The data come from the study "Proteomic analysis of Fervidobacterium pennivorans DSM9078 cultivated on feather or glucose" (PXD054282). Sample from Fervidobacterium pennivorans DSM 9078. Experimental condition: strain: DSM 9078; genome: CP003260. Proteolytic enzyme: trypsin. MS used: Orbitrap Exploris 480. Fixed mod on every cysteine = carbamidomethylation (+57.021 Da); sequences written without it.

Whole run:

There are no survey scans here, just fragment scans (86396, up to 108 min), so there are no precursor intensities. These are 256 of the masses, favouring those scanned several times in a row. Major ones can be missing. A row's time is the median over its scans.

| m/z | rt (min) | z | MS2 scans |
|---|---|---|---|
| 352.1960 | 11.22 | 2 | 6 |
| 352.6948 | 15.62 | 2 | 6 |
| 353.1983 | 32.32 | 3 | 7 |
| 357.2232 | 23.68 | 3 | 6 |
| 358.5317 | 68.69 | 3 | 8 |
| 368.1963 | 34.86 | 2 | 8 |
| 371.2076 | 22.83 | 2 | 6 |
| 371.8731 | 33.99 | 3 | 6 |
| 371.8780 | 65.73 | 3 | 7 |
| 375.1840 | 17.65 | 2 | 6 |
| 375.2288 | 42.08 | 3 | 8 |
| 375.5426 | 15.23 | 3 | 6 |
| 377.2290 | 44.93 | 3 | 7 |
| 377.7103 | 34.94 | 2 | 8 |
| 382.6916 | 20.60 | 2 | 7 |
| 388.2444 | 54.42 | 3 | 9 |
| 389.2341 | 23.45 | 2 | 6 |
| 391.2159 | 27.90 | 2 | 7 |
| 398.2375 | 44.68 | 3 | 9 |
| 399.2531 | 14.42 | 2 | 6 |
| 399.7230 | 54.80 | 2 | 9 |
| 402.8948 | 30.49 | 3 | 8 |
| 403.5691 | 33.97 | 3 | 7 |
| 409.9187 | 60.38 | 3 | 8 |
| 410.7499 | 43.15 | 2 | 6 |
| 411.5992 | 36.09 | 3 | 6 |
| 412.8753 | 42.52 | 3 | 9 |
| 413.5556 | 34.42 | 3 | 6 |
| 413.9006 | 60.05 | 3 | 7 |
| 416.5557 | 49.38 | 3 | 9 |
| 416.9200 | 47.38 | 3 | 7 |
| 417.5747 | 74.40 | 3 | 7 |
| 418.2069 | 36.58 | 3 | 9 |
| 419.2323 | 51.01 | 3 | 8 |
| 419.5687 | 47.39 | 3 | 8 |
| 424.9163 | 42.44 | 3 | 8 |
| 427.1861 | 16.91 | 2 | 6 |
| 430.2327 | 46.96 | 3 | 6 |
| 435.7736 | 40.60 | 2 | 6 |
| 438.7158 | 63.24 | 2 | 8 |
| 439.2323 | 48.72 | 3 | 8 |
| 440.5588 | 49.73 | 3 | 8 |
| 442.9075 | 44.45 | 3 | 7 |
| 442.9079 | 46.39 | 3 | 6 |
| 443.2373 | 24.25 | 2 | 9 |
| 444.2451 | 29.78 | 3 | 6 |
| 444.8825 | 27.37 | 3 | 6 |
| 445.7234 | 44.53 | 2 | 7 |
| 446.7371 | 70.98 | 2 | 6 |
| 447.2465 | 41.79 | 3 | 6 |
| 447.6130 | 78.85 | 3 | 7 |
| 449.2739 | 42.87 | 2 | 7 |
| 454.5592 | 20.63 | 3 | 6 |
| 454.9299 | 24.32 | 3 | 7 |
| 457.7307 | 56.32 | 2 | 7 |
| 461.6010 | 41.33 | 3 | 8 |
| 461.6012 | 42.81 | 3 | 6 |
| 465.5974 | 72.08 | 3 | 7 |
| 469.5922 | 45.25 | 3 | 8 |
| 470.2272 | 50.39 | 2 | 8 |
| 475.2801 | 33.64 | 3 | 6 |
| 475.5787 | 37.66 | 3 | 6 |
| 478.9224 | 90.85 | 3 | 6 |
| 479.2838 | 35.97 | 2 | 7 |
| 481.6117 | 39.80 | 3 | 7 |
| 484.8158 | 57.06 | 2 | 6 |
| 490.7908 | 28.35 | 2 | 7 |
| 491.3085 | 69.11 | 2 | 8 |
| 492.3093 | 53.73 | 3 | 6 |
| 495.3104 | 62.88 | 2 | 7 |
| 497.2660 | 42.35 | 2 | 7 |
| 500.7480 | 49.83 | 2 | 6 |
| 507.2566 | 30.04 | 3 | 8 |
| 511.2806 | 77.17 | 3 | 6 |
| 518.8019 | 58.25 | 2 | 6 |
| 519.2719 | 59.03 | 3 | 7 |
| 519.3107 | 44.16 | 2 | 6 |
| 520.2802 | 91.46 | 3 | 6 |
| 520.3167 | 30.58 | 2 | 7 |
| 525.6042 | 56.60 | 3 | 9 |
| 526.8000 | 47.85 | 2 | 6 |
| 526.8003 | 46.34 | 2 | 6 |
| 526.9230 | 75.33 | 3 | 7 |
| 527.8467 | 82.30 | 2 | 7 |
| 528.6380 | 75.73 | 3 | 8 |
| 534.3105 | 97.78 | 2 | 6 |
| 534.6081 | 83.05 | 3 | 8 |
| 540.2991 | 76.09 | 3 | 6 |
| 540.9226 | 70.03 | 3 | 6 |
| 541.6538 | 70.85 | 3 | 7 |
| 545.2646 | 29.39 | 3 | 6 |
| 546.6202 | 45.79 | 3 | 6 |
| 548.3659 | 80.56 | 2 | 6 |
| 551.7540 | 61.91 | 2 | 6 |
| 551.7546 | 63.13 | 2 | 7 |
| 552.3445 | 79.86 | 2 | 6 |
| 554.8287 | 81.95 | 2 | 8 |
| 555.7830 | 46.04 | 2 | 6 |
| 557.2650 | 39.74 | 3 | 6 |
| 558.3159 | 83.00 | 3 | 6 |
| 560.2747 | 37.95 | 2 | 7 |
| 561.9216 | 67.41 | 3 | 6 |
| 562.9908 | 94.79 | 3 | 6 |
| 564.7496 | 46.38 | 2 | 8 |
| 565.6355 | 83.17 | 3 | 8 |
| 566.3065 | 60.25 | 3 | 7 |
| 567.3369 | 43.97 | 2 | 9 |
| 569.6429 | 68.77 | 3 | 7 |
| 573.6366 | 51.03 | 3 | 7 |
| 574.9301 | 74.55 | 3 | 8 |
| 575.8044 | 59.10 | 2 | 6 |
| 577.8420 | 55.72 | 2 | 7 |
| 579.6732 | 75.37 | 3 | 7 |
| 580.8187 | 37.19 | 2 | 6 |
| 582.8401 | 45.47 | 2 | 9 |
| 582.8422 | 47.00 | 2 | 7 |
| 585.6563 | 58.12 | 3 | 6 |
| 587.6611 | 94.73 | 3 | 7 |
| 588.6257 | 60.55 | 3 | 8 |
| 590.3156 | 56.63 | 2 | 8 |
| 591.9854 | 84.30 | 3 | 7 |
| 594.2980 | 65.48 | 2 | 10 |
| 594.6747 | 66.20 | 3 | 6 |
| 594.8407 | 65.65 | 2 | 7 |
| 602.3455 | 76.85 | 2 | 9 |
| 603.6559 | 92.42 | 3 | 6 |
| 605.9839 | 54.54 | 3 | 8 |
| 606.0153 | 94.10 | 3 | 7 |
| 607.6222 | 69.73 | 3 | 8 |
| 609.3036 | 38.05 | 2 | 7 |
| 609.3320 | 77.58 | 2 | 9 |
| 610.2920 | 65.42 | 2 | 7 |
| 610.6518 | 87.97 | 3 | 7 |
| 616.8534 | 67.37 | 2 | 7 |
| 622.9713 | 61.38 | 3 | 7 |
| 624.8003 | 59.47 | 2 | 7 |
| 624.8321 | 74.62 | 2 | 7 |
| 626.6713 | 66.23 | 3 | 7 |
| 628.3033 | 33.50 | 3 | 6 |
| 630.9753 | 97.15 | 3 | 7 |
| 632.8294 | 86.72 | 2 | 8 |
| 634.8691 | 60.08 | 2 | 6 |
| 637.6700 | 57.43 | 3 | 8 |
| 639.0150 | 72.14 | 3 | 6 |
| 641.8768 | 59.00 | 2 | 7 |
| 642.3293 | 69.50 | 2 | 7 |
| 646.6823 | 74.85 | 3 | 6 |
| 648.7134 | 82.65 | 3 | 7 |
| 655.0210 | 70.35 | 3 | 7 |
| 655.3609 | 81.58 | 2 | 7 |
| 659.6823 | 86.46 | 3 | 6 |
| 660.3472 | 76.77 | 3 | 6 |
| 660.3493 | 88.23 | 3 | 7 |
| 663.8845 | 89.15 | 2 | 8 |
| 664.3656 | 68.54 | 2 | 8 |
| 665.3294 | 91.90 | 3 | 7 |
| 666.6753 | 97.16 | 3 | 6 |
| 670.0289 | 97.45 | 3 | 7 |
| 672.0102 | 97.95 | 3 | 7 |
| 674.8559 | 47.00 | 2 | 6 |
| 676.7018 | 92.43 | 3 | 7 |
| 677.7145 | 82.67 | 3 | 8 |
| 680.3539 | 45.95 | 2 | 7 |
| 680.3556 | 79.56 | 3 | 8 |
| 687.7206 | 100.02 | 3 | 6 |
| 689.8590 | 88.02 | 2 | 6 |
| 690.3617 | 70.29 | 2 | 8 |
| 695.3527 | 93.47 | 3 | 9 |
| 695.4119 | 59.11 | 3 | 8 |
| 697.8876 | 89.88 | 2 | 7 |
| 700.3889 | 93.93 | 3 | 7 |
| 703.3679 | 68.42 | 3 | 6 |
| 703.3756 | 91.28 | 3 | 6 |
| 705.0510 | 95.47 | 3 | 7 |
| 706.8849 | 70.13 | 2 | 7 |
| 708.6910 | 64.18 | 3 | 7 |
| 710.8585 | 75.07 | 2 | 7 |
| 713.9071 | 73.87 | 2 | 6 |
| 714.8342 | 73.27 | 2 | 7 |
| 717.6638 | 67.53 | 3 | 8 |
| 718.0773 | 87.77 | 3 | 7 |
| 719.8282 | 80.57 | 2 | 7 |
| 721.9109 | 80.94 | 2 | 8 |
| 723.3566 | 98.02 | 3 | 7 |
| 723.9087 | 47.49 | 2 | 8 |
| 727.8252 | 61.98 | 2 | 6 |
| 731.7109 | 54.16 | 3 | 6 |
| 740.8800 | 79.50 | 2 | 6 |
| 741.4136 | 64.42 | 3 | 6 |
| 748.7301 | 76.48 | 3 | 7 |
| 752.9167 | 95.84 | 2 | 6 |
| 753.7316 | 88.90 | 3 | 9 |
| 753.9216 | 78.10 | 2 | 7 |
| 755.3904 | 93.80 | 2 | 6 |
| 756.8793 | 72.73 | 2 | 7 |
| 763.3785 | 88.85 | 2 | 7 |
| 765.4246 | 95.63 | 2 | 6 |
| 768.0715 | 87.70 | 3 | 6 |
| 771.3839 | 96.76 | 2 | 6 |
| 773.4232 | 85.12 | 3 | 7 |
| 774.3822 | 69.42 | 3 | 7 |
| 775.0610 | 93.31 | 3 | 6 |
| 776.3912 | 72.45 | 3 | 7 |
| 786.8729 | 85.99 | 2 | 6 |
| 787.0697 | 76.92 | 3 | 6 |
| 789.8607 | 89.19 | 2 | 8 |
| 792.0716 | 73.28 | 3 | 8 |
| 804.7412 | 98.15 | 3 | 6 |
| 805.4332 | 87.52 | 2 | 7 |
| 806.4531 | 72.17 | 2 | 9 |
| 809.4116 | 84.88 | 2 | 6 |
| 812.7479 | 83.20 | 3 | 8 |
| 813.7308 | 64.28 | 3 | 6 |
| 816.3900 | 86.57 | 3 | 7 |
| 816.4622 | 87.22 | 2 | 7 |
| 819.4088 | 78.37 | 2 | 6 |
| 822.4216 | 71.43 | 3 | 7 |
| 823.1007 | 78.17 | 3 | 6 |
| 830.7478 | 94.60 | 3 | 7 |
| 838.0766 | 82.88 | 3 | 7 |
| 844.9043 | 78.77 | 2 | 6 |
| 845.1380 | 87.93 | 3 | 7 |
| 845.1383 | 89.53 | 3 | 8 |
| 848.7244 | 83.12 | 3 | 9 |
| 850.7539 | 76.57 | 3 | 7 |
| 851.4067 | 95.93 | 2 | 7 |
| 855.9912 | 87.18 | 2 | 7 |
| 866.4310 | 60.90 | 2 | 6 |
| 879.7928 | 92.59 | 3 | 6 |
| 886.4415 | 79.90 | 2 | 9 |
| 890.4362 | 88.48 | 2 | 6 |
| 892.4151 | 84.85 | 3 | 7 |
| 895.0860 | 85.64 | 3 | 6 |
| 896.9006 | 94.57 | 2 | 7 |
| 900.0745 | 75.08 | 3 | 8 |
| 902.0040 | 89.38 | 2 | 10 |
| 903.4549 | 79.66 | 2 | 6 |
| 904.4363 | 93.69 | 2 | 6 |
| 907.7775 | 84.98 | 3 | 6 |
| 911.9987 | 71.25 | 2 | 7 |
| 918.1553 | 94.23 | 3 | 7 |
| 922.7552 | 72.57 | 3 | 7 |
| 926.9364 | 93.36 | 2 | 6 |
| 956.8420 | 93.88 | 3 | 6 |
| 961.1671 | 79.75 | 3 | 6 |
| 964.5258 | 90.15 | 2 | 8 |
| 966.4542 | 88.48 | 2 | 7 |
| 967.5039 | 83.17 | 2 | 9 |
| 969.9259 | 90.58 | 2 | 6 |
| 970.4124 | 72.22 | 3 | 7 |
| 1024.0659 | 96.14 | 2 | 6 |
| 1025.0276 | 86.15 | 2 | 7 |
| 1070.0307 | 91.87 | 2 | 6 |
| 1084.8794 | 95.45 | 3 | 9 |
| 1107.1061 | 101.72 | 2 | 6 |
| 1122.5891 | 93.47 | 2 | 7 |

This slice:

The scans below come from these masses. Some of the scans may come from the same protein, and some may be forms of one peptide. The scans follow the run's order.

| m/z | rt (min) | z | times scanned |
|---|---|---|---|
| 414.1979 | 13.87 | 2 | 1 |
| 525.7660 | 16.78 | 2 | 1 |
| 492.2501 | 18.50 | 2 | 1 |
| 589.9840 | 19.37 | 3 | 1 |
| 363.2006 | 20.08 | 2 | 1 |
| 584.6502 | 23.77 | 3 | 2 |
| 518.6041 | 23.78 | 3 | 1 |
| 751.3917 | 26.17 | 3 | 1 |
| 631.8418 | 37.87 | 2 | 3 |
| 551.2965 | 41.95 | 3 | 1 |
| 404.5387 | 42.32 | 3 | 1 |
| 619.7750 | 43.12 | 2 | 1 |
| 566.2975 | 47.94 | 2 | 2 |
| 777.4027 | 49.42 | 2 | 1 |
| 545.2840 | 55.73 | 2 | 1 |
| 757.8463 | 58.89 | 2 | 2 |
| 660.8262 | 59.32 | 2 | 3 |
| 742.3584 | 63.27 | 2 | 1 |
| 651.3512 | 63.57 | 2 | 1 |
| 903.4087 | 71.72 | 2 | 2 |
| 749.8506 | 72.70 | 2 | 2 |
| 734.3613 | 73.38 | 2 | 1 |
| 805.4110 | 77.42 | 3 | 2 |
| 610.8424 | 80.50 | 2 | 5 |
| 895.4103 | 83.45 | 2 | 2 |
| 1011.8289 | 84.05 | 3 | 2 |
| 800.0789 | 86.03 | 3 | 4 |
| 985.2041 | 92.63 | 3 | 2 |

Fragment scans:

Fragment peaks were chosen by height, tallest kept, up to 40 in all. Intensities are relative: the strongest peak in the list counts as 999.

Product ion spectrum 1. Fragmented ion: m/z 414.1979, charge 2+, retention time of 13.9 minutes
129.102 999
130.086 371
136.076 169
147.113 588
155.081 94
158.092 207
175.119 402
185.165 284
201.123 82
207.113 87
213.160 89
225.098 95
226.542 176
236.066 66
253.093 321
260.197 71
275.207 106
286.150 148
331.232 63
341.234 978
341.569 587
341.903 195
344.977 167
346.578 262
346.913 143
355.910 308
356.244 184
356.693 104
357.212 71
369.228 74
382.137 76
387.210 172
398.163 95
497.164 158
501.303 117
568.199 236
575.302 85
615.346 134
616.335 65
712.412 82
Fragment ions:
ion	m/z
y1-H2O	129.10
y1-NH3	130.09
y1	147.11
a2	225.10
b2	253.09
y2	260.20
y3	331.23
b3	382.14
b4	497.16
b5	568.20
y5	575.30
Likeliest peptide: DHEDALK 99%
Protein: Acetate kinase (ackA, H9UAT5)

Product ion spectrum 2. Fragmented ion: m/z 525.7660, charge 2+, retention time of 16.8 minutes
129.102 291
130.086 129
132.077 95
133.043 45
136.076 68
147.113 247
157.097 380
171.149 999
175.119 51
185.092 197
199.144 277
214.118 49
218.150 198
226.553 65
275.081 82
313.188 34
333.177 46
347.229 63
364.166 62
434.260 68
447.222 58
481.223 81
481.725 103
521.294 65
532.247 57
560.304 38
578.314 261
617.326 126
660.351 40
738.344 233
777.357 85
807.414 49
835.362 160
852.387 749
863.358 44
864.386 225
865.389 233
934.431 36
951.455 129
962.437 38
Fragment ions:
ion	m/z
y1-H2O	129.10
y1-NH3	130.09
imm. C(cam)	133.04
y1	147.11
a2	171.15
b2	199.14
int(VN)	214.12
int(NC)	275.08
b3	313.19
y3	347.23
y4	434.26
y5	521.29
y6-H2O	560.30
y6	578.31
y7	738.34
y8-NH3	835.36
y8	852.39
y9-NH3	934.43
y9	951.46
Likeliest peptide: VVNCGSSSIK 99%
Protein: Acetate kinase (ackA, H9UAT5)

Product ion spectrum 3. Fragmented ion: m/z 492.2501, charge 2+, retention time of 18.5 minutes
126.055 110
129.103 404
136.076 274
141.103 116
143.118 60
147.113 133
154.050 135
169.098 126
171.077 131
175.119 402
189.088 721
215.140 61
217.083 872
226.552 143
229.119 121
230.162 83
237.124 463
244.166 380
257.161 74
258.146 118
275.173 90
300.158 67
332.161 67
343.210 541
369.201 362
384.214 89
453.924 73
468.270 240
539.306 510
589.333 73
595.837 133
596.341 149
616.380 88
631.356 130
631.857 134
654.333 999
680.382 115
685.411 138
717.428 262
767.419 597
Fragment ions:
ion	m/z
y1	175.12
a2	189.09
b2	217.08
int(ID)	229.12
int(IDA)	300.16
y3	369.20
y7 2+	384.21
y4	468.27
y5	539.31
y6	654.33
y7	767.42
Likeliest peptide: SEIDAVGHR 99%
Protein: Acetate kinase (ackA, H9UAT5)

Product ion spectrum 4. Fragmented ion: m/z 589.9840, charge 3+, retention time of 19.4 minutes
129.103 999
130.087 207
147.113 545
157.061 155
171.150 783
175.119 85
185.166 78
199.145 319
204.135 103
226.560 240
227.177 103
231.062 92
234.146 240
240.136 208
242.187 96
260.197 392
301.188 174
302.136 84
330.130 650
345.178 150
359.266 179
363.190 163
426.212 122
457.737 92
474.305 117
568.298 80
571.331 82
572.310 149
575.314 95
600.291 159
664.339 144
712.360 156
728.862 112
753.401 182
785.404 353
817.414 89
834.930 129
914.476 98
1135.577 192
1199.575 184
Fragment ions:
ion	m/z
y1-H2O	129.10
y1-NH3	130.09
y1	147.11
a2	171.15
b2	199.15
y2-H2O	242.19
y2	260.20
y10 2+	600.29
y11 2+	664.34
y6	712.36
y12 2+	728.86
y13-CH4SO 2+	753.40
y13 2+	785.40
y14 2+	834.93
y10-CH4SO	1135.58
y10	1199.58
Likeliest peptide: VVIEKPM(ox)KDHEDALK 99%
Protein: Acetate kinase (ackA, H9UAT5)

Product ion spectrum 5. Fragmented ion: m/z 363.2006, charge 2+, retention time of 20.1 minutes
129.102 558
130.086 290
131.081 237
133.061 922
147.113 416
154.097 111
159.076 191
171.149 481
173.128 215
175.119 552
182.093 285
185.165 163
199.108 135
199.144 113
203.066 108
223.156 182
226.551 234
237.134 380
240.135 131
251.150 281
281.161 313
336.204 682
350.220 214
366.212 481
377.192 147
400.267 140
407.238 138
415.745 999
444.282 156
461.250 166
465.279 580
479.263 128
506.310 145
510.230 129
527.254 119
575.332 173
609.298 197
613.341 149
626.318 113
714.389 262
Fragment ions:
ion	m/z
y1-H2O	129.10
y1-NH3	130.09
y1	147.11
a2	171.15
b2	199.14
b3	336.20
y5-NH3	510.23
y5	527.25
y6-NH3	609.30
y6	626.32
Likeliest peptide: VVHGGEK 90%
Protein: Acetate kinase (ackA, H9UAT5)

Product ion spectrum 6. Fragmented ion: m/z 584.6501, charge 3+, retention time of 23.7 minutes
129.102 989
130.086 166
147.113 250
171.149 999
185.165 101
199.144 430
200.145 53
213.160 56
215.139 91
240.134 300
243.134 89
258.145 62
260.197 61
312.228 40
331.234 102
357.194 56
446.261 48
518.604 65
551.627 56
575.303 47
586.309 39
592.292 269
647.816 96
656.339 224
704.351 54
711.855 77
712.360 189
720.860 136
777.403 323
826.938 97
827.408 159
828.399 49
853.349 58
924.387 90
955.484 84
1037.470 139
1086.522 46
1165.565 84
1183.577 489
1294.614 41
Relative to scan 4, this peptide measures about 16.00 Da lighter. Recurring here: that scan's b2, y1, y2 and y6. Moved by the same mass, divided by the ion's charge: scan 4's y10 to 1183.58, y10 2+ to 592.29, y11 2+ to 656.34, y12 2+ to 720.86, y13 2+ to 777.40.
Fragment ions:
ion	m/z
y1-H2O	129.10
y1-NH3	130.09
y1	147.11
a2	171.15
int(VI-CO)	185.17
b2	199.14
int(VI)	213.16
int(IE-CO)	215.14
int(EK-H2O)	240.13
int(IE)	243.13
int(EK)	258.15
y2	260.20
b3	312.23
y3	331.23
int(KPM)	357.19
y4	446.26
y13 3+	518.60
y14 3+	551.63
y5	575.30
y10 2+	592.29
y11 2+	656.34
y12-H2O 2+	711.86
y6	712.36
y12 2+	720.86
y13 2+	777.40
y14 2+	826.94
y8	955.48
y9	1086.52
y10-H2O	1165.57
y10	1183.58
Likeliest peptide: VVIEKPMKDHEDALK 99%
Protein: Acetate kinase (ackA, H9UAT5)

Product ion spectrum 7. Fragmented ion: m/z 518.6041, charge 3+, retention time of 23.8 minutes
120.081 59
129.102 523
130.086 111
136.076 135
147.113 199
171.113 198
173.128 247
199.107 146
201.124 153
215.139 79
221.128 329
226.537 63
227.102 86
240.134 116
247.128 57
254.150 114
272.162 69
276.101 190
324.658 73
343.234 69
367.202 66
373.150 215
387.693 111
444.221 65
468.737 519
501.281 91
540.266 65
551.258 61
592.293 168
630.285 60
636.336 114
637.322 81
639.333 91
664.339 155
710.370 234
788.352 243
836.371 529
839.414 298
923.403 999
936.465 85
Fragment ions:
ion	m/z
y1-H2O	129.10
y1-NH3	130.09
y1	147.11
a2	215.14
a3	343.23
y10 2+	592.29
Likeliest peptide: IEKPMKDHEDALK 60%
Protein: Acetate kinase (ackA, H9UAT5), if the peptide is right

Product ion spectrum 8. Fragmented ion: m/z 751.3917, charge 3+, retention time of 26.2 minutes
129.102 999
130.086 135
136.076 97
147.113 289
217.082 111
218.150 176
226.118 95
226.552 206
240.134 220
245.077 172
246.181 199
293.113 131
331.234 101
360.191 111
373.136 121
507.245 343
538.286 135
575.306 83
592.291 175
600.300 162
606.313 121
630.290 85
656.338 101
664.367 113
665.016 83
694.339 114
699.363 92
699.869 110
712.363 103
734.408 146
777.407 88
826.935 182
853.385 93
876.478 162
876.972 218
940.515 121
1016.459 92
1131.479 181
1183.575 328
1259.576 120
Compared with scan 6, the neutral mass is about 500.22 Da heavier. The peaks in common include that scan's y3, y5, y6, y10, y10 2+, y11 2+, y13 2+ and y14 2+. Shifted by that mass: scan 6's b2 to 699.36 (b6 here).
Fragment ions:
ion	m/z
y1-H2O	129.10
y1-NH3	130.09
y1	147.11
a2	217.08
b2	245.08
y3	331.23
b3	373.14
y5	575.31
y10 2+	592.29
b5	600.30
y11 2+	656.34
b6	699.36
y6	712.36
y13 2+	777.41
y14 2+	826.94
y15 2+	876.48
y16 2+	940.52
y10	1183.58
Likeliest peptide: DEQKVVIEKPMKDHEDALK 99%
Protein: Acetate kinase (ackA, H9UAT5)

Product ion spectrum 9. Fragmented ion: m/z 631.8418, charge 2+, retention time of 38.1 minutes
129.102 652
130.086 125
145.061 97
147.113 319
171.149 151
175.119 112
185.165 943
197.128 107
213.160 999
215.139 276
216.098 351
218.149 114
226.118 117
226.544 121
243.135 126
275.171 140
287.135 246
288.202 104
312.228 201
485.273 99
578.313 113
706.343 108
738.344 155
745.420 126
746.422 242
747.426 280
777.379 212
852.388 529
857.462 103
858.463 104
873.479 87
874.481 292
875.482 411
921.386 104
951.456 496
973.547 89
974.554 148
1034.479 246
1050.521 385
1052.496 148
Against scan 2, this peptide measures about 212.15 Da heavier. Recurring here: scan 2's y1, y6, y7, y8 and y9.
Fragment ions:
ion	m/z
y1-H2O	129.10
y1-NH3	130.09
int(GS)	145.06
y1	147.11
a2	185.17
b2	213.16
b3	312.23
y6	578.31
y7	738.34
y8	852.39
y9	951.46
y10	1050.52
Likeliest peptide: VLVVNCGSSSIK 99%
Protein: Acetate kinase (ackA, H9UAT5)

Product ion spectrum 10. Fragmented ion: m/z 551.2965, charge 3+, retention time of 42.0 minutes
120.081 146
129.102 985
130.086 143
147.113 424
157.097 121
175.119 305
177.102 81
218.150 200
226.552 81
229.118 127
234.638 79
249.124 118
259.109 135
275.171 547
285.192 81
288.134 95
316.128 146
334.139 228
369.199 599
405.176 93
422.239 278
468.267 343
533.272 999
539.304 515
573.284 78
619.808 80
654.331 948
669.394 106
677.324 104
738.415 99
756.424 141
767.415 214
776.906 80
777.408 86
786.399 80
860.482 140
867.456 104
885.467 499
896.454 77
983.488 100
Compared with scan 3, this peptide measures about 668.38 Da heavier. Recurring here: that scan's y1, y3, y4, y5, y6 and y7. Moved by the same mass: scan 3's b2 to 885.47 (b9 here).
Fragment ions:
ion	m/z
a2	129.10
b2	157.10
y1	175.12
int(DL)	229.12
y4 2+	234.64
int(GVK)	285.19
y3	369.20
y4	468.27
y5	539.30
y6	654.33
b7	669.39
b8-H2O	738.42
b8	756.42
y7	767.42
y15 2+	776.91
y15 2+ iso1	777.41
b9-H2O	867.46
b9	885.47
y8	896.45
y9	983.49
Likeliest peptide: VGGVKDLSEIDAVGHR 99%
Protein: Acetate kinase (ackA, H9UAT5)

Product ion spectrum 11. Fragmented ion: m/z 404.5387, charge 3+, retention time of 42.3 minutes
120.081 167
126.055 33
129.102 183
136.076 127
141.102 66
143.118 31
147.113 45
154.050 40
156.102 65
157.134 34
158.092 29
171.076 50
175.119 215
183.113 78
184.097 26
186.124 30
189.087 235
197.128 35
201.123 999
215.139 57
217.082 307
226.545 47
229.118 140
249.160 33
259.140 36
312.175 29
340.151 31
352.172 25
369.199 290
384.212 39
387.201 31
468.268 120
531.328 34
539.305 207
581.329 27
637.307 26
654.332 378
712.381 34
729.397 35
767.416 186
Compared with scan 3, this peptide measures about 228.11 Da heavier. Shared peaks include scan 3's y1, y3, y4, y5, y6, y7 and y7 2+.
Fragment ions:
ion	m/z
y1-NH3	158.09
y1	175.12
int(SE-CO)	189.09
a2	201.12
int(SE)	217.08
b2	229.12
y2	312.18
y3-NH3	352.17
y3	369.20
y7 2+	384.21
y4	468.27
y5	539.31
y6-NH3	637.31
y6	654.33
y7	767.42
Likeliest peptide: DLSEIDAVGHR 99%
Protein: Acetate kinase (ackA, H9UAT5)

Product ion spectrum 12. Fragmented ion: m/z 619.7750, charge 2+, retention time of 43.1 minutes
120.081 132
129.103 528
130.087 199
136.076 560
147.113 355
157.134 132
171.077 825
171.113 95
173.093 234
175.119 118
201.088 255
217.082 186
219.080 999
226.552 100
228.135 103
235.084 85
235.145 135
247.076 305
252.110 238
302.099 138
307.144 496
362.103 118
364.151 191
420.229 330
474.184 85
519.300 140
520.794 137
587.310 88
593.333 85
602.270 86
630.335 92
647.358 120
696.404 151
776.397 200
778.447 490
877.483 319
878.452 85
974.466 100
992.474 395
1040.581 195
Fragment ions:
ion	m/z
y1-H2O	129.10
y1-NH3	130.09
y1	147.11
a2	219.08
b2	247.08
y2	307.14
b3	362.10
y3	420.23
int(DTEQ)	474.18
y4	519.30
y5-NH3	630.34
y5	647.36
y6	776.40
y8-H2O	974.47
y8	992.47
Likeliest peptide: DMDTEQVLCK 99%
Protein: Acetate kinase (ackA, H9UAT5)

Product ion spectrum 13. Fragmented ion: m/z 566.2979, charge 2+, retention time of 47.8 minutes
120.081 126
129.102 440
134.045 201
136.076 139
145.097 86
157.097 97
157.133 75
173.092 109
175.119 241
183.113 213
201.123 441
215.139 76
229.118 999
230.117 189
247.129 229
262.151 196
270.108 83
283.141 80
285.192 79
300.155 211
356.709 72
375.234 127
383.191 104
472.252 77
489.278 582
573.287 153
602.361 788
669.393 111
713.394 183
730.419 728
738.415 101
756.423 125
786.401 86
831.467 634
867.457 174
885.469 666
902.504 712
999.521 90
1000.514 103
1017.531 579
Against scan 10, this peptide measures about 520.29 Da lighter. Recurring here: that scan's b2, b7, b8 and b9. Moved by the same mass: scan 10's y6 to 134.05 (y1 here), y7 to 247.13 (y2 here).
Fragment ions:
ion	m/z
a2	129.10
y1	134.05
b2	157.10
y2-H2O	229.12
y2	247.13
int(GVK)	285.19
b7	669.39
b8-H2O	738.42
b8	756.42
b9-H2O	867.46
b9	885.47
Likeliest peptide: VGGVKDLSEID 99%
Protein: Acetate kinase (ackA, H9UAT5)

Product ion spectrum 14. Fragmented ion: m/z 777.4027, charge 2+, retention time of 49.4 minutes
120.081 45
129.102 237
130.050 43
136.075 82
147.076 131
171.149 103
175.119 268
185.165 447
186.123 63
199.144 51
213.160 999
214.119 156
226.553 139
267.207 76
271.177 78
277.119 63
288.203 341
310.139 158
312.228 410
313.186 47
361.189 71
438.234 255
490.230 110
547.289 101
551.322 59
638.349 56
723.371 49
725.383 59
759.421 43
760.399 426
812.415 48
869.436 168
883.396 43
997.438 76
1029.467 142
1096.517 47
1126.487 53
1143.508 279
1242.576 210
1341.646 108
Relative to scan 9, this peptide measures about 291.12 Da heavier. Shared peaks include scan 9's b2 and b3. Moved by the same mass: that scan's y1 to 438.23 (y3 here), y6 to 869.44 (y8 here), y7 to 1029.47 (y9 here), y8 to 1143.51 (y10 here), y9 to 1242.58 (y11 here).
Fragment ions:
ion	m/z
y1-NH3	130.05
imm. Y	136.08
y1	147.08
int(VV-CO)	171.15
a2	185.17
int(VN-CO)	186.12
int(VV)	199.14
b2	213.16
int(VN)	214.12
y2	310.14
b3	312.23
int(VVN)	313.19
y3	438.23
y4	551.32
y5	638.35
y6	725.38
y7	812.42
y8	869.44
y9	1029.47
y10-NH3	1126.49
y10	1143.51
y11	1242.58
y12	1341.65
Likeliest peptide: VLVVNCGSSSIKYQ 99%
Protein: Acetate kinase (ackA, H9UAT5)

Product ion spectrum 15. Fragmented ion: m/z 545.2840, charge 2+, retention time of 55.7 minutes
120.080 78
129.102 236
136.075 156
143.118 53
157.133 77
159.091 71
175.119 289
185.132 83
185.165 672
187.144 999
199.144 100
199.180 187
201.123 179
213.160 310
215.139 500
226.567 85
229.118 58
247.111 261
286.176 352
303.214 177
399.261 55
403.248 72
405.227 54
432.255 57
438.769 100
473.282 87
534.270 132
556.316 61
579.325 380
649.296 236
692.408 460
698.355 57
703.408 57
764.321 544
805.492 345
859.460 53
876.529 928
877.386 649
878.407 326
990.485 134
Fragment ions:
ion	m/z
y1	175.12
a2	185.17
b2	213.16
y3	405.23
y4	534.27
y5	649.30
y6	764.32
y8	990.49
Likeliest peptide: VLIDDEVMR 99%
Protein: Acetate kinase (ackA, H9UAT5)

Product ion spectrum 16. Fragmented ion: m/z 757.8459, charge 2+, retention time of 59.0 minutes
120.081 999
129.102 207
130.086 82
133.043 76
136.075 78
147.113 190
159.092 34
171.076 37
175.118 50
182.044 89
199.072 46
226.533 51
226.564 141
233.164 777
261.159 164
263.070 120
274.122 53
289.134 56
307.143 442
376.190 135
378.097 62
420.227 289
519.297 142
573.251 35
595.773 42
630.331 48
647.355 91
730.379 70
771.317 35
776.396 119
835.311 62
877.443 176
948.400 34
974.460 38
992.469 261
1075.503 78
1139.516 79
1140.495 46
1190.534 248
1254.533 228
Relative to scan 12, this peptide measures about 276.14 Da heavier. Shared peaks include scan 12's y1, y2, y3, y4, y5, y6 and y8.
Fragment ions:
ion	m/z
imm. F	120.08
y1-H2O	129.10
y1-NH3	130.09
imm. C(cam)	133.04
y1	147.11
a2	233.16
b2	261.16
int(DM(ox))	263.07
int(LC)	274.12
y2-H2O	289.13
y2	307.14
b3	376.19
int(DM(ox)D)	378.10
y3	420.23
y4	519.30
y5-NH3	630.33
y5	647.36
y6	776.40
y7	877.44
y8-H2O	974.46
y8	992.47
y9-CH4SO	1075.50
y9	1139.52
b10-H2O	1190.53
y10	1254.53
Likeliest peptide: FLDM(ox)DTEQVLCK 99%
Protein: Acetate kinase (ackA, H9UAT5)

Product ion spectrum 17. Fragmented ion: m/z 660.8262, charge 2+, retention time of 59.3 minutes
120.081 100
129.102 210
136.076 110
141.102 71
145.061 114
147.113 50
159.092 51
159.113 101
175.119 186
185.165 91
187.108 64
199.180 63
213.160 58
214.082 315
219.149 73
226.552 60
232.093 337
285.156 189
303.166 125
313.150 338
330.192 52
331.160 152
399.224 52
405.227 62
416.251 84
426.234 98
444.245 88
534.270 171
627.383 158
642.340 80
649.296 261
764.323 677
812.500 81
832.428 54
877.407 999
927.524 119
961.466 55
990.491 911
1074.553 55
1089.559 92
Compared with scan 15, the neutral mass is about 231.08 Da heavier. Shared peaks include scan 15's y1, y3, y4, y5, y6 and y8. Moved by the same mass: scan 15's b2 to 444.25 (b5 here).
Fragment ions:
ion	m/z
b2	145.06
int(SV-CO)	159.11
y1	175.12
int(VL-CO)	185.17
int(SV)	187.11
int(VL)	213.16
b3-H2O	214.08
b3	232.09
a4	303.17
b4-H2O	313.15
b4	331.16
y3	405.23
a5	416.25
b5-H2O	426.23
b5	444.25
y4	534.27
y5	649.30
y6	764.32
y7	877.41
y8	990.49
y9	1089.56
Likeliest peptide: SGSVLIDDEVMR 99%
Protein: Acetate kinase (ackA, H9UAT5)

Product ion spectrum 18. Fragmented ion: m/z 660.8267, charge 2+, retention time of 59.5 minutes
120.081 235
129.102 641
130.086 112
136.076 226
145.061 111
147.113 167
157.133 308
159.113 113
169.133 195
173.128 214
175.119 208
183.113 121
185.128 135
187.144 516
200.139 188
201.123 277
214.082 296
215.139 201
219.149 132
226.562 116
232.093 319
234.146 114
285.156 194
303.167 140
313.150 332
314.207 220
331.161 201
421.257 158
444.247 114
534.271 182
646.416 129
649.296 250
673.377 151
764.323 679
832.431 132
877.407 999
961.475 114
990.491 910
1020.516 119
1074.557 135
Same precursor as scan 17 and at about the same time. The peaks in common include scan 17's b4, b5, y1, y4, y5, y6, y7 and y8.
Fragment ions:
ion	m/z
b2	145.06
y1	175.12
b3-H2O	214.08
b3	232.09
a4	303.17
b4-H2O	313.15
b4	331.16
b5	444.25
y4	534.27
y5	649.30
y6	764.32
y7	877.41
y8	990.49
Likeliest peptide: SGSVLIDDEVMR 99%
Protein: Acetate kinase (ackA, H9UAT5)

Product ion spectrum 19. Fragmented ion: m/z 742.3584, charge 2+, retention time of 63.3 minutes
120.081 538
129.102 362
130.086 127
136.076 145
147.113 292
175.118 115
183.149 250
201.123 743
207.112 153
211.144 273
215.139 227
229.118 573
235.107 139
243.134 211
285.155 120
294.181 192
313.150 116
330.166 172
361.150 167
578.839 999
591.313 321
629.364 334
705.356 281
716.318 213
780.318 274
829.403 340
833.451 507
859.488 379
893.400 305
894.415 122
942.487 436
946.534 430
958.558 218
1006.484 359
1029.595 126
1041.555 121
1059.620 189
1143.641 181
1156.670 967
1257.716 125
Fragment ions:
ion	m/z
imm. F	120.08
y1	175.12
a2	207.11
b2	235.11
b4-H2O	361.15
b6	591.31
y6-CH4SO	716.32
y6	780.32
y7-CH4SO	829.40
y7	893.40
y8-CH4SO	942.49
y8	1006.48
y9-CH4SO	1041.56
Likeliest peptide: FSGSVLIDDEVM(ox)R 90%
Protein: Acetate kinase (ackA, H9UAT5)

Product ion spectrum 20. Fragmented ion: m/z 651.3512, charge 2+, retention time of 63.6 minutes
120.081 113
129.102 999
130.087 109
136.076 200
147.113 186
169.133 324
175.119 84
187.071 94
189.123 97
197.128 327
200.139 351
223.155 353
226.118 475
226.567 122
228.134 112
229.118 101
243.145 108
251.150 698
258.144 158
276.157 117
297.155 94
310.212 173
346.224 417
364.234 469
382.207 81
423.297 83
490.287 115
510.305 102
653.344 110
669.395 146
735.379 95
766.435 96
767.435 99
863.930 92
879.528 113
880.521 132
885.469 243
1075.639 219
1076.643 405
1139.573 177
Relative to scan 10, this peptide measures about 350.18 Da lighter. Recurring here: scan 10's b7 and b9. Moved by the same mass: that scan's y5 to 189.12 (y2 here).
Fragment ions:
ion	m/z
a2	129.10
y2	189.12
b7	669.40
b9	885.47
Likeliest peptide: VGGVKDLSEIDAV 65%
Protein: Acetate kinase (ackA, H9UAT5), if the peptide is right

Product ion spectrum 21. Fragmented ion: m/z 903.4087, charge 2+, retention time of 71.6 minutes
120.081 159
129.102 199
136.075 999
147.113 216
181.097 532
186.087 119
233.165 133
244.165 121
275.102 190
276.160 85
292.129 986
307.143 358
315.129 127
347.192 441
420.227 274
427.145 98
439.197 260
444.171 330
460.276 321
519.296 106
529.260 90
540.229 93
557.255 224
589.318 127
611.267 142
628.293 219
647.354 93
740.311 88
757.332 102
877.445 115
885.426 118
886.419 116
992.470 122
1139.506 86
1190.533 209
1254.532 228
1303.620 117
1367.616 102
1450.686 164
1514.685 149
Compared with scan 16, the neutral mass is about 291.13 Da heavier. Shared peaks include that scan's y2, y3, y4, y5, y7, y8, y9 and y10.
Fragment ions:
ion	m/z
imm. F	120.08
y1-H2O	129.10
imm. Y	136.08
y1	147.11
b2-NH3	275.10
b2	292.13
y2	307.14
y3	420.23
b3	439.20
y4	519.30
y5	647.35
y7	877.45
y8	992.47
y9	1139.51
y10-CH4SO	1190.53
y10	1254.53
y11-CH4SO	1303.62
y11	1367.62
y12-CH4SO	1450.69
y12	1514.69
Likeliest peptide: YQFLDM(ox)DTEQVLCK 99%
Protein: Acetate kinase (ackA, H9UAT5)

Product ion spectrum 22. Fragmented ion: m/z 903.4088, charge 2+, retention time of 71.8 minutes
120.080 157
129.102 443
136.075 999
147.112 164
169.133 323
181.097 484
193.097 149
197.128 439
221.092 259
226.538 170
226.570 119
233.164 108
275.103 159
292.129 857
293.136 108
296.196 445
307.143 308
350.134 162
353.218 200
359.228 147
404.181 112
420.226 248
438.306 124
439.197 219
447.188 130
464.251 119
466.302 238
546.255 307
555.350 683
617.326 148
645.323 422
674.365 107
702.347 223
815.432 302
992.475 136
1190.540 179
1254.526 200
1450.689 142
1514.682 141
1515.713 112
Same precursor as scan 21 and at about the same time. Recurring here: that scan's b2, b3, y1, y2, y3, y8, y10 and y12.
Fragment ions:
ion	m/z
imm. F	120.08
y1-H2O	129.10
imm. Y	136.08
y1	147.11
b2-NH3	275.10
b2	292.13
y2	307.14
y3	420.23
b3	439.20
y8	992.48
y10-CH4SO	1190.54
y10	1254.53
y12-CH4SO	1450.69
y12	1514.68
Likeliest peptide: YQFLDM(ox)DTEQVLCK 99%
Protein: Acetate kinase (ackA, H9UAT5)

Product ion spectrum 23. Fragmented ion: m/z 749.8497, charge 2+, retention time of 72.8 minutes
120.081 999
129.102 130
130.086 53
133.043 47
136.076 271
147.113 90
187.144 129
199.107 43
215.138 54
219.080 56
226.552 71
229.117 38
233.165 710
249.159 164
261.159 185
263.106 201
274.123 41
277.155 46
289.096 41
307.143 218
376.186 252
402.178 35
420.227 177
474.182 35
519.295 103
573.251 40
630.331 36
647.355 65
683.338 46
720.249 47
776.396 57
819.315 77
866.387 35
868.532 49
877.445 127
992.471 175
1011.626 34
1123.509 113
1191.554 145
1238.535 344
Against scan 16, the neutral mass is about 15.99 Da lighter. Recurring here: scan 16's y1, y2, y3, y4, y5, y6, y7 and y8. Shifted by that mass: that scan's y9 to 1123.51, y10 to 1238.54.
Fragment ions:
ion	m/z
imm. F	120.08
y1-H2O	129.10
y1-NH3	130.09
imm. C(cam)	133.04
y1	147.11
int(LD)	229.12
a2	233.17
b2	261.16
int(LC)	274.12
y2	307.14
b3	376.19
y3	420.23
int(DTEQ)	474.18
y4	519.30
y5-NH3	630.33
y5	647.36
y6	776.40
y7	877.45
y8	992.47
y9	1123.51
y10	1238.54
Likeliest peptide: FLDMDTEQVLCK 99%
Protein: Acetate kinase (ackA, H9UAT5)

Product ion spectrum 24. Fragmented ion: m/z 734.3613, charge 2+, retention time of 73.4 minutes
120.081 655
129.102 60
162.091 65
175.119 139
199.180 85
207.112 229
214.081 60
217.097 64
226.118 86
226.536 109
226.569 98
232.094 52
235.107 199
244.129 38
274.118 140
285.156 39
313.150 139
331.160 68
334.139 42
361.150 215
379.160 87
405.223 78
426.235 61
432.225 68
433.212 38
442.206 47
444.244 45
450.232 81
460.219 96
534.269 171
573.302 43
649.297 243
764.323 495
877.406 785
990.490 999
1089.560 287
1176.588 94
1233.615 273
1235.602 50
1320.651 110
Relative to scan 19, this peptide measures about 15.99 Da lighter. Recurring here: scan 19's b2 and y1. Moved by the same mass: that scan's y6 to 764.32, y7 to 877.41, y8 to 990.49.
Fragment ions:
ion	m/z
imm. F	120.08
y1	175.12
a2	207.11
int(SGS-H2O)	214.08
b2-H2O	217.10
int(GSV-H2O)	226.12
int(SGS)	232.09
b2	235.11
int(GSV)	244.13
b3-H2O	274.12
int(SGSV)	331.16
b4-H2O	361.15
b4	379.16
y3	405.22
b5-H2O	460.22
y4	534.27
b6-H2O	573.30
y5	649.30
y6	764.32
y7	877.41
y8	990.49
y9	1089.56
y10	1176.59
y11	1233.62
y12	1320.65
Likeliest peptide: FSGSVLIDDEVMR 99%
Protein: Acetate kinase (ackA, H9UAT5)

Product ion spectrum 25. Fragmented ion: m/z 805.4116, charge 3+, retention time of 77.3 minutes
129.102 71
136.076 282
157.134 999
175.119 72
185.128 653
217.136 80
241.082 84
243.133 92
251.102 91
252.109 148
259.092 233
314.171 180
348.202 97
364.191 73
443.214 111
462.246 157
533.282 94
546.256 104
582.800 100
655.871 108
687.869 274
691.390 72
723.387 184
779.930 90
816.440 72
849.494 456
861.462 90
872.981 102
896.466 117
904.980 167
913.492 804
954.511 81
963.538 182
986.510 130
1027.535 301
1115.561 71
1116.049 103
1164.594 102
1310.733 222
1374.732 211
Fragment ions:
ion	m/z
imm. Y	136.08
a2	157.13
y1	175.12
b2	185.13
int(EE-H2O)	241.08
int(LE)	243.13
int(YS)	251.10
int(HN)	252.11
int(EE)	259.09
b3	314.17
int(PLH)	348.20
b4	443.21
int(PLHN)	462.25
y10 2+	582.80
y12-CH4SO 2+	655.87
y12 2+	687.87
y13-CH4SO 2+	691.39
y13 2+	723.39
y14 2+	779.93
y7	816.44
y8-CH4SO	849.49
y15 2+	861.46
y16-CH4SO 2+	872.98
y8-NH3	896.47
y16 2+	904.98
y8	913.49
y17-CH4SO 2+	954.51
y9-CH4SO	963.54
y17 2+	986.51
y9	1027.54
y19 2+	1115.56
y10	1164.59
y12-CH4SO	1310.73
y12	1374.73
Likeliest peptide: ALEEYSYLAPLHNPPNIM(ox)GIR 99%
Protein: Acetate kinase (ackA, H9UAT5)

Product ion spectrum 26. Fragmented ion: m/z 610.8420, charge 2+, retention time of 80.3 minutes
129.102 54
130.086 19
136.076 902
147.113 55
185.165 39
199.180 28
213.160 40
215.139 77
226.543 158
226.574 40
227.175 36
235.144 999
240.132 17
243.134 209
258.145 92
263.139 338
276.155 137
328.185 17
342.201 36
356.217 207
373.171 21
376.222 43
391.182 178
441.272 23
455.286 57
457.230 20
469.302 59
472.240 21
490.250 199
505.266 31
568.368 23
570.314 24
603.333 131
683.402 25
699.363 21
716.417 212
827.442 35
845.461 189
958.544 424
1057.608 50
Fragment ions:
ion	m/z
y1-H2O	129.10
y1-NH3	130.09
imm. Y	136.08
y1	147.11
int(VL-CO)	185.17
int(LI-CO)	199.18
int(VL)	213.16
int(LE-CO)	215.14
int(LI)	227.18
a2	235.14
int(LE)	243.13
y2-H2O	258.15
b2	263.14
y2	276.16
int(IVD)	328.19
int(VLE)	342.20
int(LEL)	356.22
y3-H2O	373.17
b3	376.22
y3	391.18
int(LIVD)	441.27
int(VLEL)	455.29
int(IVDE)	457.23
int(LELI)	469.30
y4-H2O	472.24
y4	490.25
b4	505.27
y5	603.33
y6	716.42
y7-H2O	827.44
y7	845.46
y8	958.54
y9	1057.61
Likeliest peptide: YVLELIVDEK 99%
Protein: Acetate kinase (ackA, H9UAT5)

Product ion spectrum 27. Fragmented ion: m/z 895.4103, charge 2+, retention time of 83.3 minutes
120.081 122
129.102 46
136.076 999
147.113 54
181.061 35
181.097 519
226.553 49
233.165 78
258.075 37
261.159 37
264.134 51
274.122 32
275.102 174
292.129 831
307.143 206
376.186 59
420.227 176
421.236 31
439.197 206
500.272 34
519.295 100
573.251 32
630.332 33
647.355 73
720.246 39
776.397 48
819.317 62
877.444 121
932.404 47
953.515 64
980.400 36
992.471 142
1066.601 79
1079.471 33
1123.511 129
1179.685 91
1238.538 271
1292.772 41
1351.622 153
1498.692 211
Compared with scan 21, the neutral mass is about 16.00 Da lighter. Shared peaks include scan 21's b3, y1, y2, y3, y4, y5, y7 and y8. Shifted by that mass: scan 21's y9 to 1123.51, y10 to 1238.54, y11 to 1351.62, y12 to 1498.69.
Fragment ions:
ion	m/z
imm. F	120.08
y1-H2O	129.10
imm. Y	136.08
y1	147.11
int(FL-CO)	233.17
int(FL)	261.16
a2	264.13
b2-H2O	274.12
b2-NH3	275.10
b2	292.13
y2	307.14
int(FLD)	376.19
y3	420.23
b3	439.20
y4	519.30
y5-NH3	630.33
y5	647.36
y6	776.40
y7	877.44
y8	992.47
y9	1123.51
y10	1238.54
y11	1351.62
y12	1498.69
Likeliest peptide: YQFLDMDTEQVLCK 99%
Protein: Acetate kinase (ackA, H9UAT5)

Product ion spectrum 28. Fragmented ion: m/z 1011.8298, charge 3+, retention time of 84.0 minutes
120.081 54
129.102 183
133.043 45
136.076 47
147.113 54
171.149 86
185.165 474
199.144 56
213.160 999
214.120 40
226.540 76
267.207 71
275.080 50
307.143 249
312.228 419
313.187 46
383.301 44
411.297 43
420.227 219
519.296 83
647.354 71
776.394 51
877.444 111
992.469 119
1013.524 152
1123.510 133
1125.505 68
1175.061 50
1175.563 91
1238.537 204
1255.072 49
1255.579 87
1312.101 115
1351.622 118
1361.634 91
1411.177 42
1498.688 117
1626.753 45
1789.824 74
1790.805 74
Compared with scan 27, this peptide measures about 1243.66 Da heavier. Recurring here: scan 27's y5, y6, y7, y8, y9, y10, y11 and y12.
Fragment ions:
ion	m/z
imm. F	120.08
y1-H2O	129.10
imm. C(cam)	133.04
imm. Y	136.08
y1	147.11
int(VV-CO)	171.15
a2	185.17
int(VV)	199.14
b2	213.16
int(VN)	214.12
int(NC)	275.08
y2	307.14
b3	312.23
int(VVN)	313.19
a4	383.30
b4	411.30
y3	420.23
y4	519.30
y5	647.35
y6	776.39
y7	877.44
y8	992.47
y9	1123.51
y20 2+	1175.06
y20 2+ iso1	1175.56
y10	1238.54
y21 2+	1255.07
y21 2+ iso1	1255.58
y22 2+	1312.10
y11	1351.62
y23 2+	1361.63
y12	1498.69
y13	1626.75
y14	1789.82
Likeliest peptide: VLVVNCGSSSIKYQFLDMDTEQVLCK 99%
Protein: Acetate kinase (ackA, H9UAT5)

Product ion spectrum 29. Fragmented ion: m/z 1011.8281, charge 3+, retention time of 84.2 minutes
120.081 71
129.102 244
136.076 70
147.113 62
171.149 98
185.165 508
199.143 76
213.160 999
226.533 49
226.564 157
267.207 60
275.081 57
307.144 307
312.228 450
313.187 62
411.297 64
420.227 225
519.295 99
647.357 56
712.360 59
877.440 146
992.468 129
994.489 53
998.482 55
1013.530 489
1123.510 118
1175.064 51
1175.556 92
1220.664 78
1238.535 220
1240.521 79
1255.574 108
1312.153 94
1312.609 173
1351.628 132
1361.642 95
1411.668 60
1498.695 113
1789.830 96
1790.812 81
Same precursor as scan 28 and at about the same time. Recurring here: scan 28's y8, y9, y10, y11, y12, y14, y20 2+ and y23 2+.
Fragment ions:
ion	m/z
imm. F	120.08
y1-H2O	129.10
imm. Y	136.08
y1	147.11
int(VV-CO)	171.15
a2	185.17
int(VV)	199.14
b2	213.16
int(NC)	275.08
y2	307.14
b3	312.23
int(VVN)	313.19
b4	411.30
y3	420.23
y4	519.30
y5	647.36
y7	877.44
y8	992.47
y9	1123.51
y20 2+	1175.06
y20 2+ iso1	1175.56
y10	1238.54
y11	1351.63
y23 2+	1361.64
y12	1498.70
y14	1789.83
Likeliest peptide: VLVVNCGSSSIKYQFLDMDTEQVLCK 99%
Protein: Acetate kinase (ackA, H9UAT5)

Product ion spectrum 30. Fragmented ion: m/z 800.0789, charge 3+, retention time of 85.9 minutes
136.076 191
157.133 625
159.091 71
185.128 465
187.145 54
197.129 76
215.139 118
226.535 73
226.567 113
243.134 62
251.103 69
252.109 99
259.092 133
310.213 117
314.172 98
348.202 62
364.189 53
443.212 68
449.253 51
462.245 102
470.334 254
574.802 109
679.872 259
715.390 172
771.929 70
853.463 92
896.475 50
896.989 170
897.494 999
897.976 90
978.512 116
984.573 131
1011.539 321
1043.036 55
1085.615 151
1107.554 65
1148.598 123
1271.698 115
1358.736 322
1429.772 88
Against scan 25, the neutral mass is about 16.00 Da lighter. Recurring here: scan 25's b2, b3 and b4. Moved by the same mass, divided by the ion's charge: scan 25's y8 to 897.49, y9 to 1011.54, y10 to 1148.60, y10 2+ to 574.80, y12 to 1358.74.
Fragment ions:
ion	m/z
imm. Y	136.08
a2	157.13
b2	185.13
int(LE)	243.13
int(YS)	251.10
int(HN)	252.11
int(EE)	259.09
b3	314.17
int(PLH)	348.20
int(SYL)	364.19
b4	443.21
y8 2+	449.25
int(PLHN)	462.25
y10 2+	574.80
y12 2+	679.87
y13 2+	715.39
y14 2+	771.93
y15 2+	853.46
y8	897.49
y17 2+	978.51
y9	1011.54
y18 2+	1043.04
y19 2+	1107.55
y10	1148.60
y12	1358.74
y13	1429.77
Likeliest peptide: ALEEYSYLAPLHNPPNIMGIR 99%
Protein: Acetate kinase (ackA, H9UAT5)
Probably mixed in: ITIWTSEAQVPILK, 2+, precursor 799.96. Ions: b2 215.14, y4 470.33, y9 984.57, y10 1085.62, y11 1271.70

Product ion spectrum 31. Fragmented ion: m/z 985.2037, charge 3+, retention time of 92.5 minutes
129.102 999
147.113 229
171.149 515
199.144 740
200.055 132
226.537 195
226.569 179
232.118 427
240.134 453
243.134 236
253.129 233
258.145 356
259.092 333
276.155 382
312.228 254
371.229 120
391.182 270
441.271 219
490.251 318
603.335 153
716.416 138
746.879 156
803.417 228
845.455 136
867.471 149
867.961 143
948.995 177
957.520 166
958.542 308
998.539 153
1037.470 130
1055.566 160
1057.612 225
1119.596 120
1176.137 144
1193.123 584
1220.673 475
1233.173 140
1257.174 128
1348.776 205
Compared with scan 6, this peptide measures about 1201.66 Da heavier. The peaks in common include that scan's b2, b3 and y1. Shifted by that mass, divided by the ion's charge: scan 6's y10 2+ to 1193.12 (y20 2+ here), y11 2+ to 1257.17 (y21 2+ here).
Fragment ions:
ion	m/z
y1-H2O	129.10
y1	147.11
a2	171.15
b2	199.14
int(IE)	243.13
y2-H2O	258.15
y2	276.16
b3	312.23
int(IEK)	371.23
y3	391.18
b4	441.27
y4	490.25
y5	603.34
y6	716.42
b13 2+	746.88
b14 2+	803.42
y7	845.46
b15 2+	867.47
b16 2+	949.00
y16 2+	957.52
y8	958.54
b17 2+	998.54
y9	1057.61
b19 2+	1119.60
b20 2+	1176.14
y20 2+	1193.12
y10	1220.67
y21 2+	1257.17
y11	1348.78
Likeliest peptide: VVIEKPMKDHEDALKYVLELIVDEK 99%
Protein: Acetate kinase (ackA, H9UAT5)

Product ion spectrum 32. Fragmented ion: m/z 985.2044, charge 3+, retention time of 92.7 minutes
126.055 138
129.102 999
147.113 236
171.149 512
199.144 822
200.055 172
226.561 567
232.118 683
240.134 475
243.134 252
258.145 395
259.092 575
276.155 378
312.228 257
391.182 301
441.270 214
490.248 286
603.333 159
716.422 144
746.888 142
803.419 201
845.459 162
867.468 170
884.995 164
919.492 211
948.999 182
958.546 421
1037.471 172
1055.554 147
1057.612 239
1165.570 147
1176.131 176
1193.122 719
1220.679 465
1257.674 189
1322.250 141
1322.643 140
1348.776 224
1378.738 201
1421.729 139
The same precursor as scan 31 and at about the same time. Shared peaks include that scan's y5, y6, y7, y8, y9, y10, y11 and y20 2+.
Fragment ions:
ion	m/z
y1-H2O	129.10
y1	147.11
a2	171.15
b2	199.14
int(IE)	243.13
y2-H2O	258.15
y2	276.16
b3	312.23
y3	391.18
b4	441.27
y4	490.25
y5	603.33
y6	716.42
b14 2+	803.42
y7	845.46
b15 2+	867.47
b16 2+	949.00
y8	958.55
y9	1057.61
b20 2+	1176.13
y20 2+	1193.12
y10	1220.68
y11	1348.78
Likeliest peptide: VVIEKPMKDHEDALKYVLELIVDEK 99%
Protein: Acetate kinase (ackA, H9UAT5)

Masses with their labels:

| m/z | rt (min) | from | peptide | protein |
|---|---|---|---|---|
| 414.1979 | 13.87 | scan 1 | DHEDALK | ackA |
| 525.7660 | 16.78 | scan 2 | VVNCGSSSIK | ackA |
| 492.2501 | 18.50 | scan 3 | SEIDAVGHR | ackA |
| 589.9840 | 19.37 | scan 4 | VVIEKPM(ox)KDHEDALK | ackA |
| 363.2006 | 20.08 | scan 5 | VVHGGEK | ackA |
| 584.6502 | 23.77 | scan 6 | VVIEKPMKDHEDALK | ackA |
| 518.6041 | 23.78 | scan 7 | IEKPMKDHEDALK (uncertain) | ackA, if the peptide is right |
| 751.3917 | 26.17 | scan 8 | DEQKVVIEKPMKDHEDALK | ackA |
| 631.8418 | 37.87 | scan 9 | VLVVNCGSSSIK | ackA |
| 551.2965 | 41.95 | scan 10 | VGGVKDLSEIDAVGHR | ackA |
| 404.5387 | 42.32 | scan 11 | DLSEIDAVGHR | ackA |
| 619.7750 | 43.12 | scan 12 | DMDTEQVLCK | ackA |
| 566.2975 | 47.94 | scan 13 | VGGVKDLSEID | ackA |
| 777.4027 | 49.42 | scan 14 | VLVVNCGSSSIKYQ | ackA |
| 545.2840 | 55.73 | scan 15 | VLIDDEVMR | ackA |
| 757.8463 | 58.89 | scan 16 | FLDM(ox)DTEQVLCK | ackA |
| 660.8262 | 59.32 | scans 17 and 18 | SGSVLIDDEVMR | ackA |
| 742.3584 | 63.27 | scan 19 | FSGSVLIDDEVM(ox)R | ackA |
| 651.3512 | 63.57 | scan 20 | VGGVKDLSEIDAV (uncertain) | ackA, if the peptide is right |
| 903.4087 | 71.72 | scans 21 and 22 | YQFLDM(ox)DTEQVLCK | ackA |
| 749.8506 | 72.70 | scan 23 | FLDMDTEQVLCK | ackA |
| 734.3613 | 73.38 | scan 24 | FSGSVLIDDEVMR | ackA |
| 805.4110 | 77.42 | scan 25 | ALEEYSYLAPLHNPPNIM(ox)GIR | ackA |
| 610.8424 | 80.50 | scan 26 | YVLELIVDEK | ackA |
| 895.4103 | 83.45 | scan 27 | YQFLDMDTEQVLCK | ackA |
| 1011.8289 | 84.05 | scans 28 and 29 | VLVVNCGSSSIKYQFLDMDTEQVLCK | ackA |
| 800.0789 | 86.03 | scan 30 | ALEEYSYLAPLHNPPNIMGIR | ackA |
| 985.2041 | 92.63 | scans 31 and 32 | VVIEKPMKDHEDALKYVLELIVDEK | ackA |

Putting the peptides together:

- Scans 1, 2, 3, 4, 5, 6, 8, 9, 10, 11, 12, 13, 14, 15, 16, 17, 18, 19, 21, 22, 23, 24, 25, 26, 27, 28, 29, 30, 31 and 32: 21 peptides of Acetate kinase (ackA, H9UAT5). These scans cover residues 3-28 and 46-131 of its 406 residues. Scans 7 and 20 may belong here too.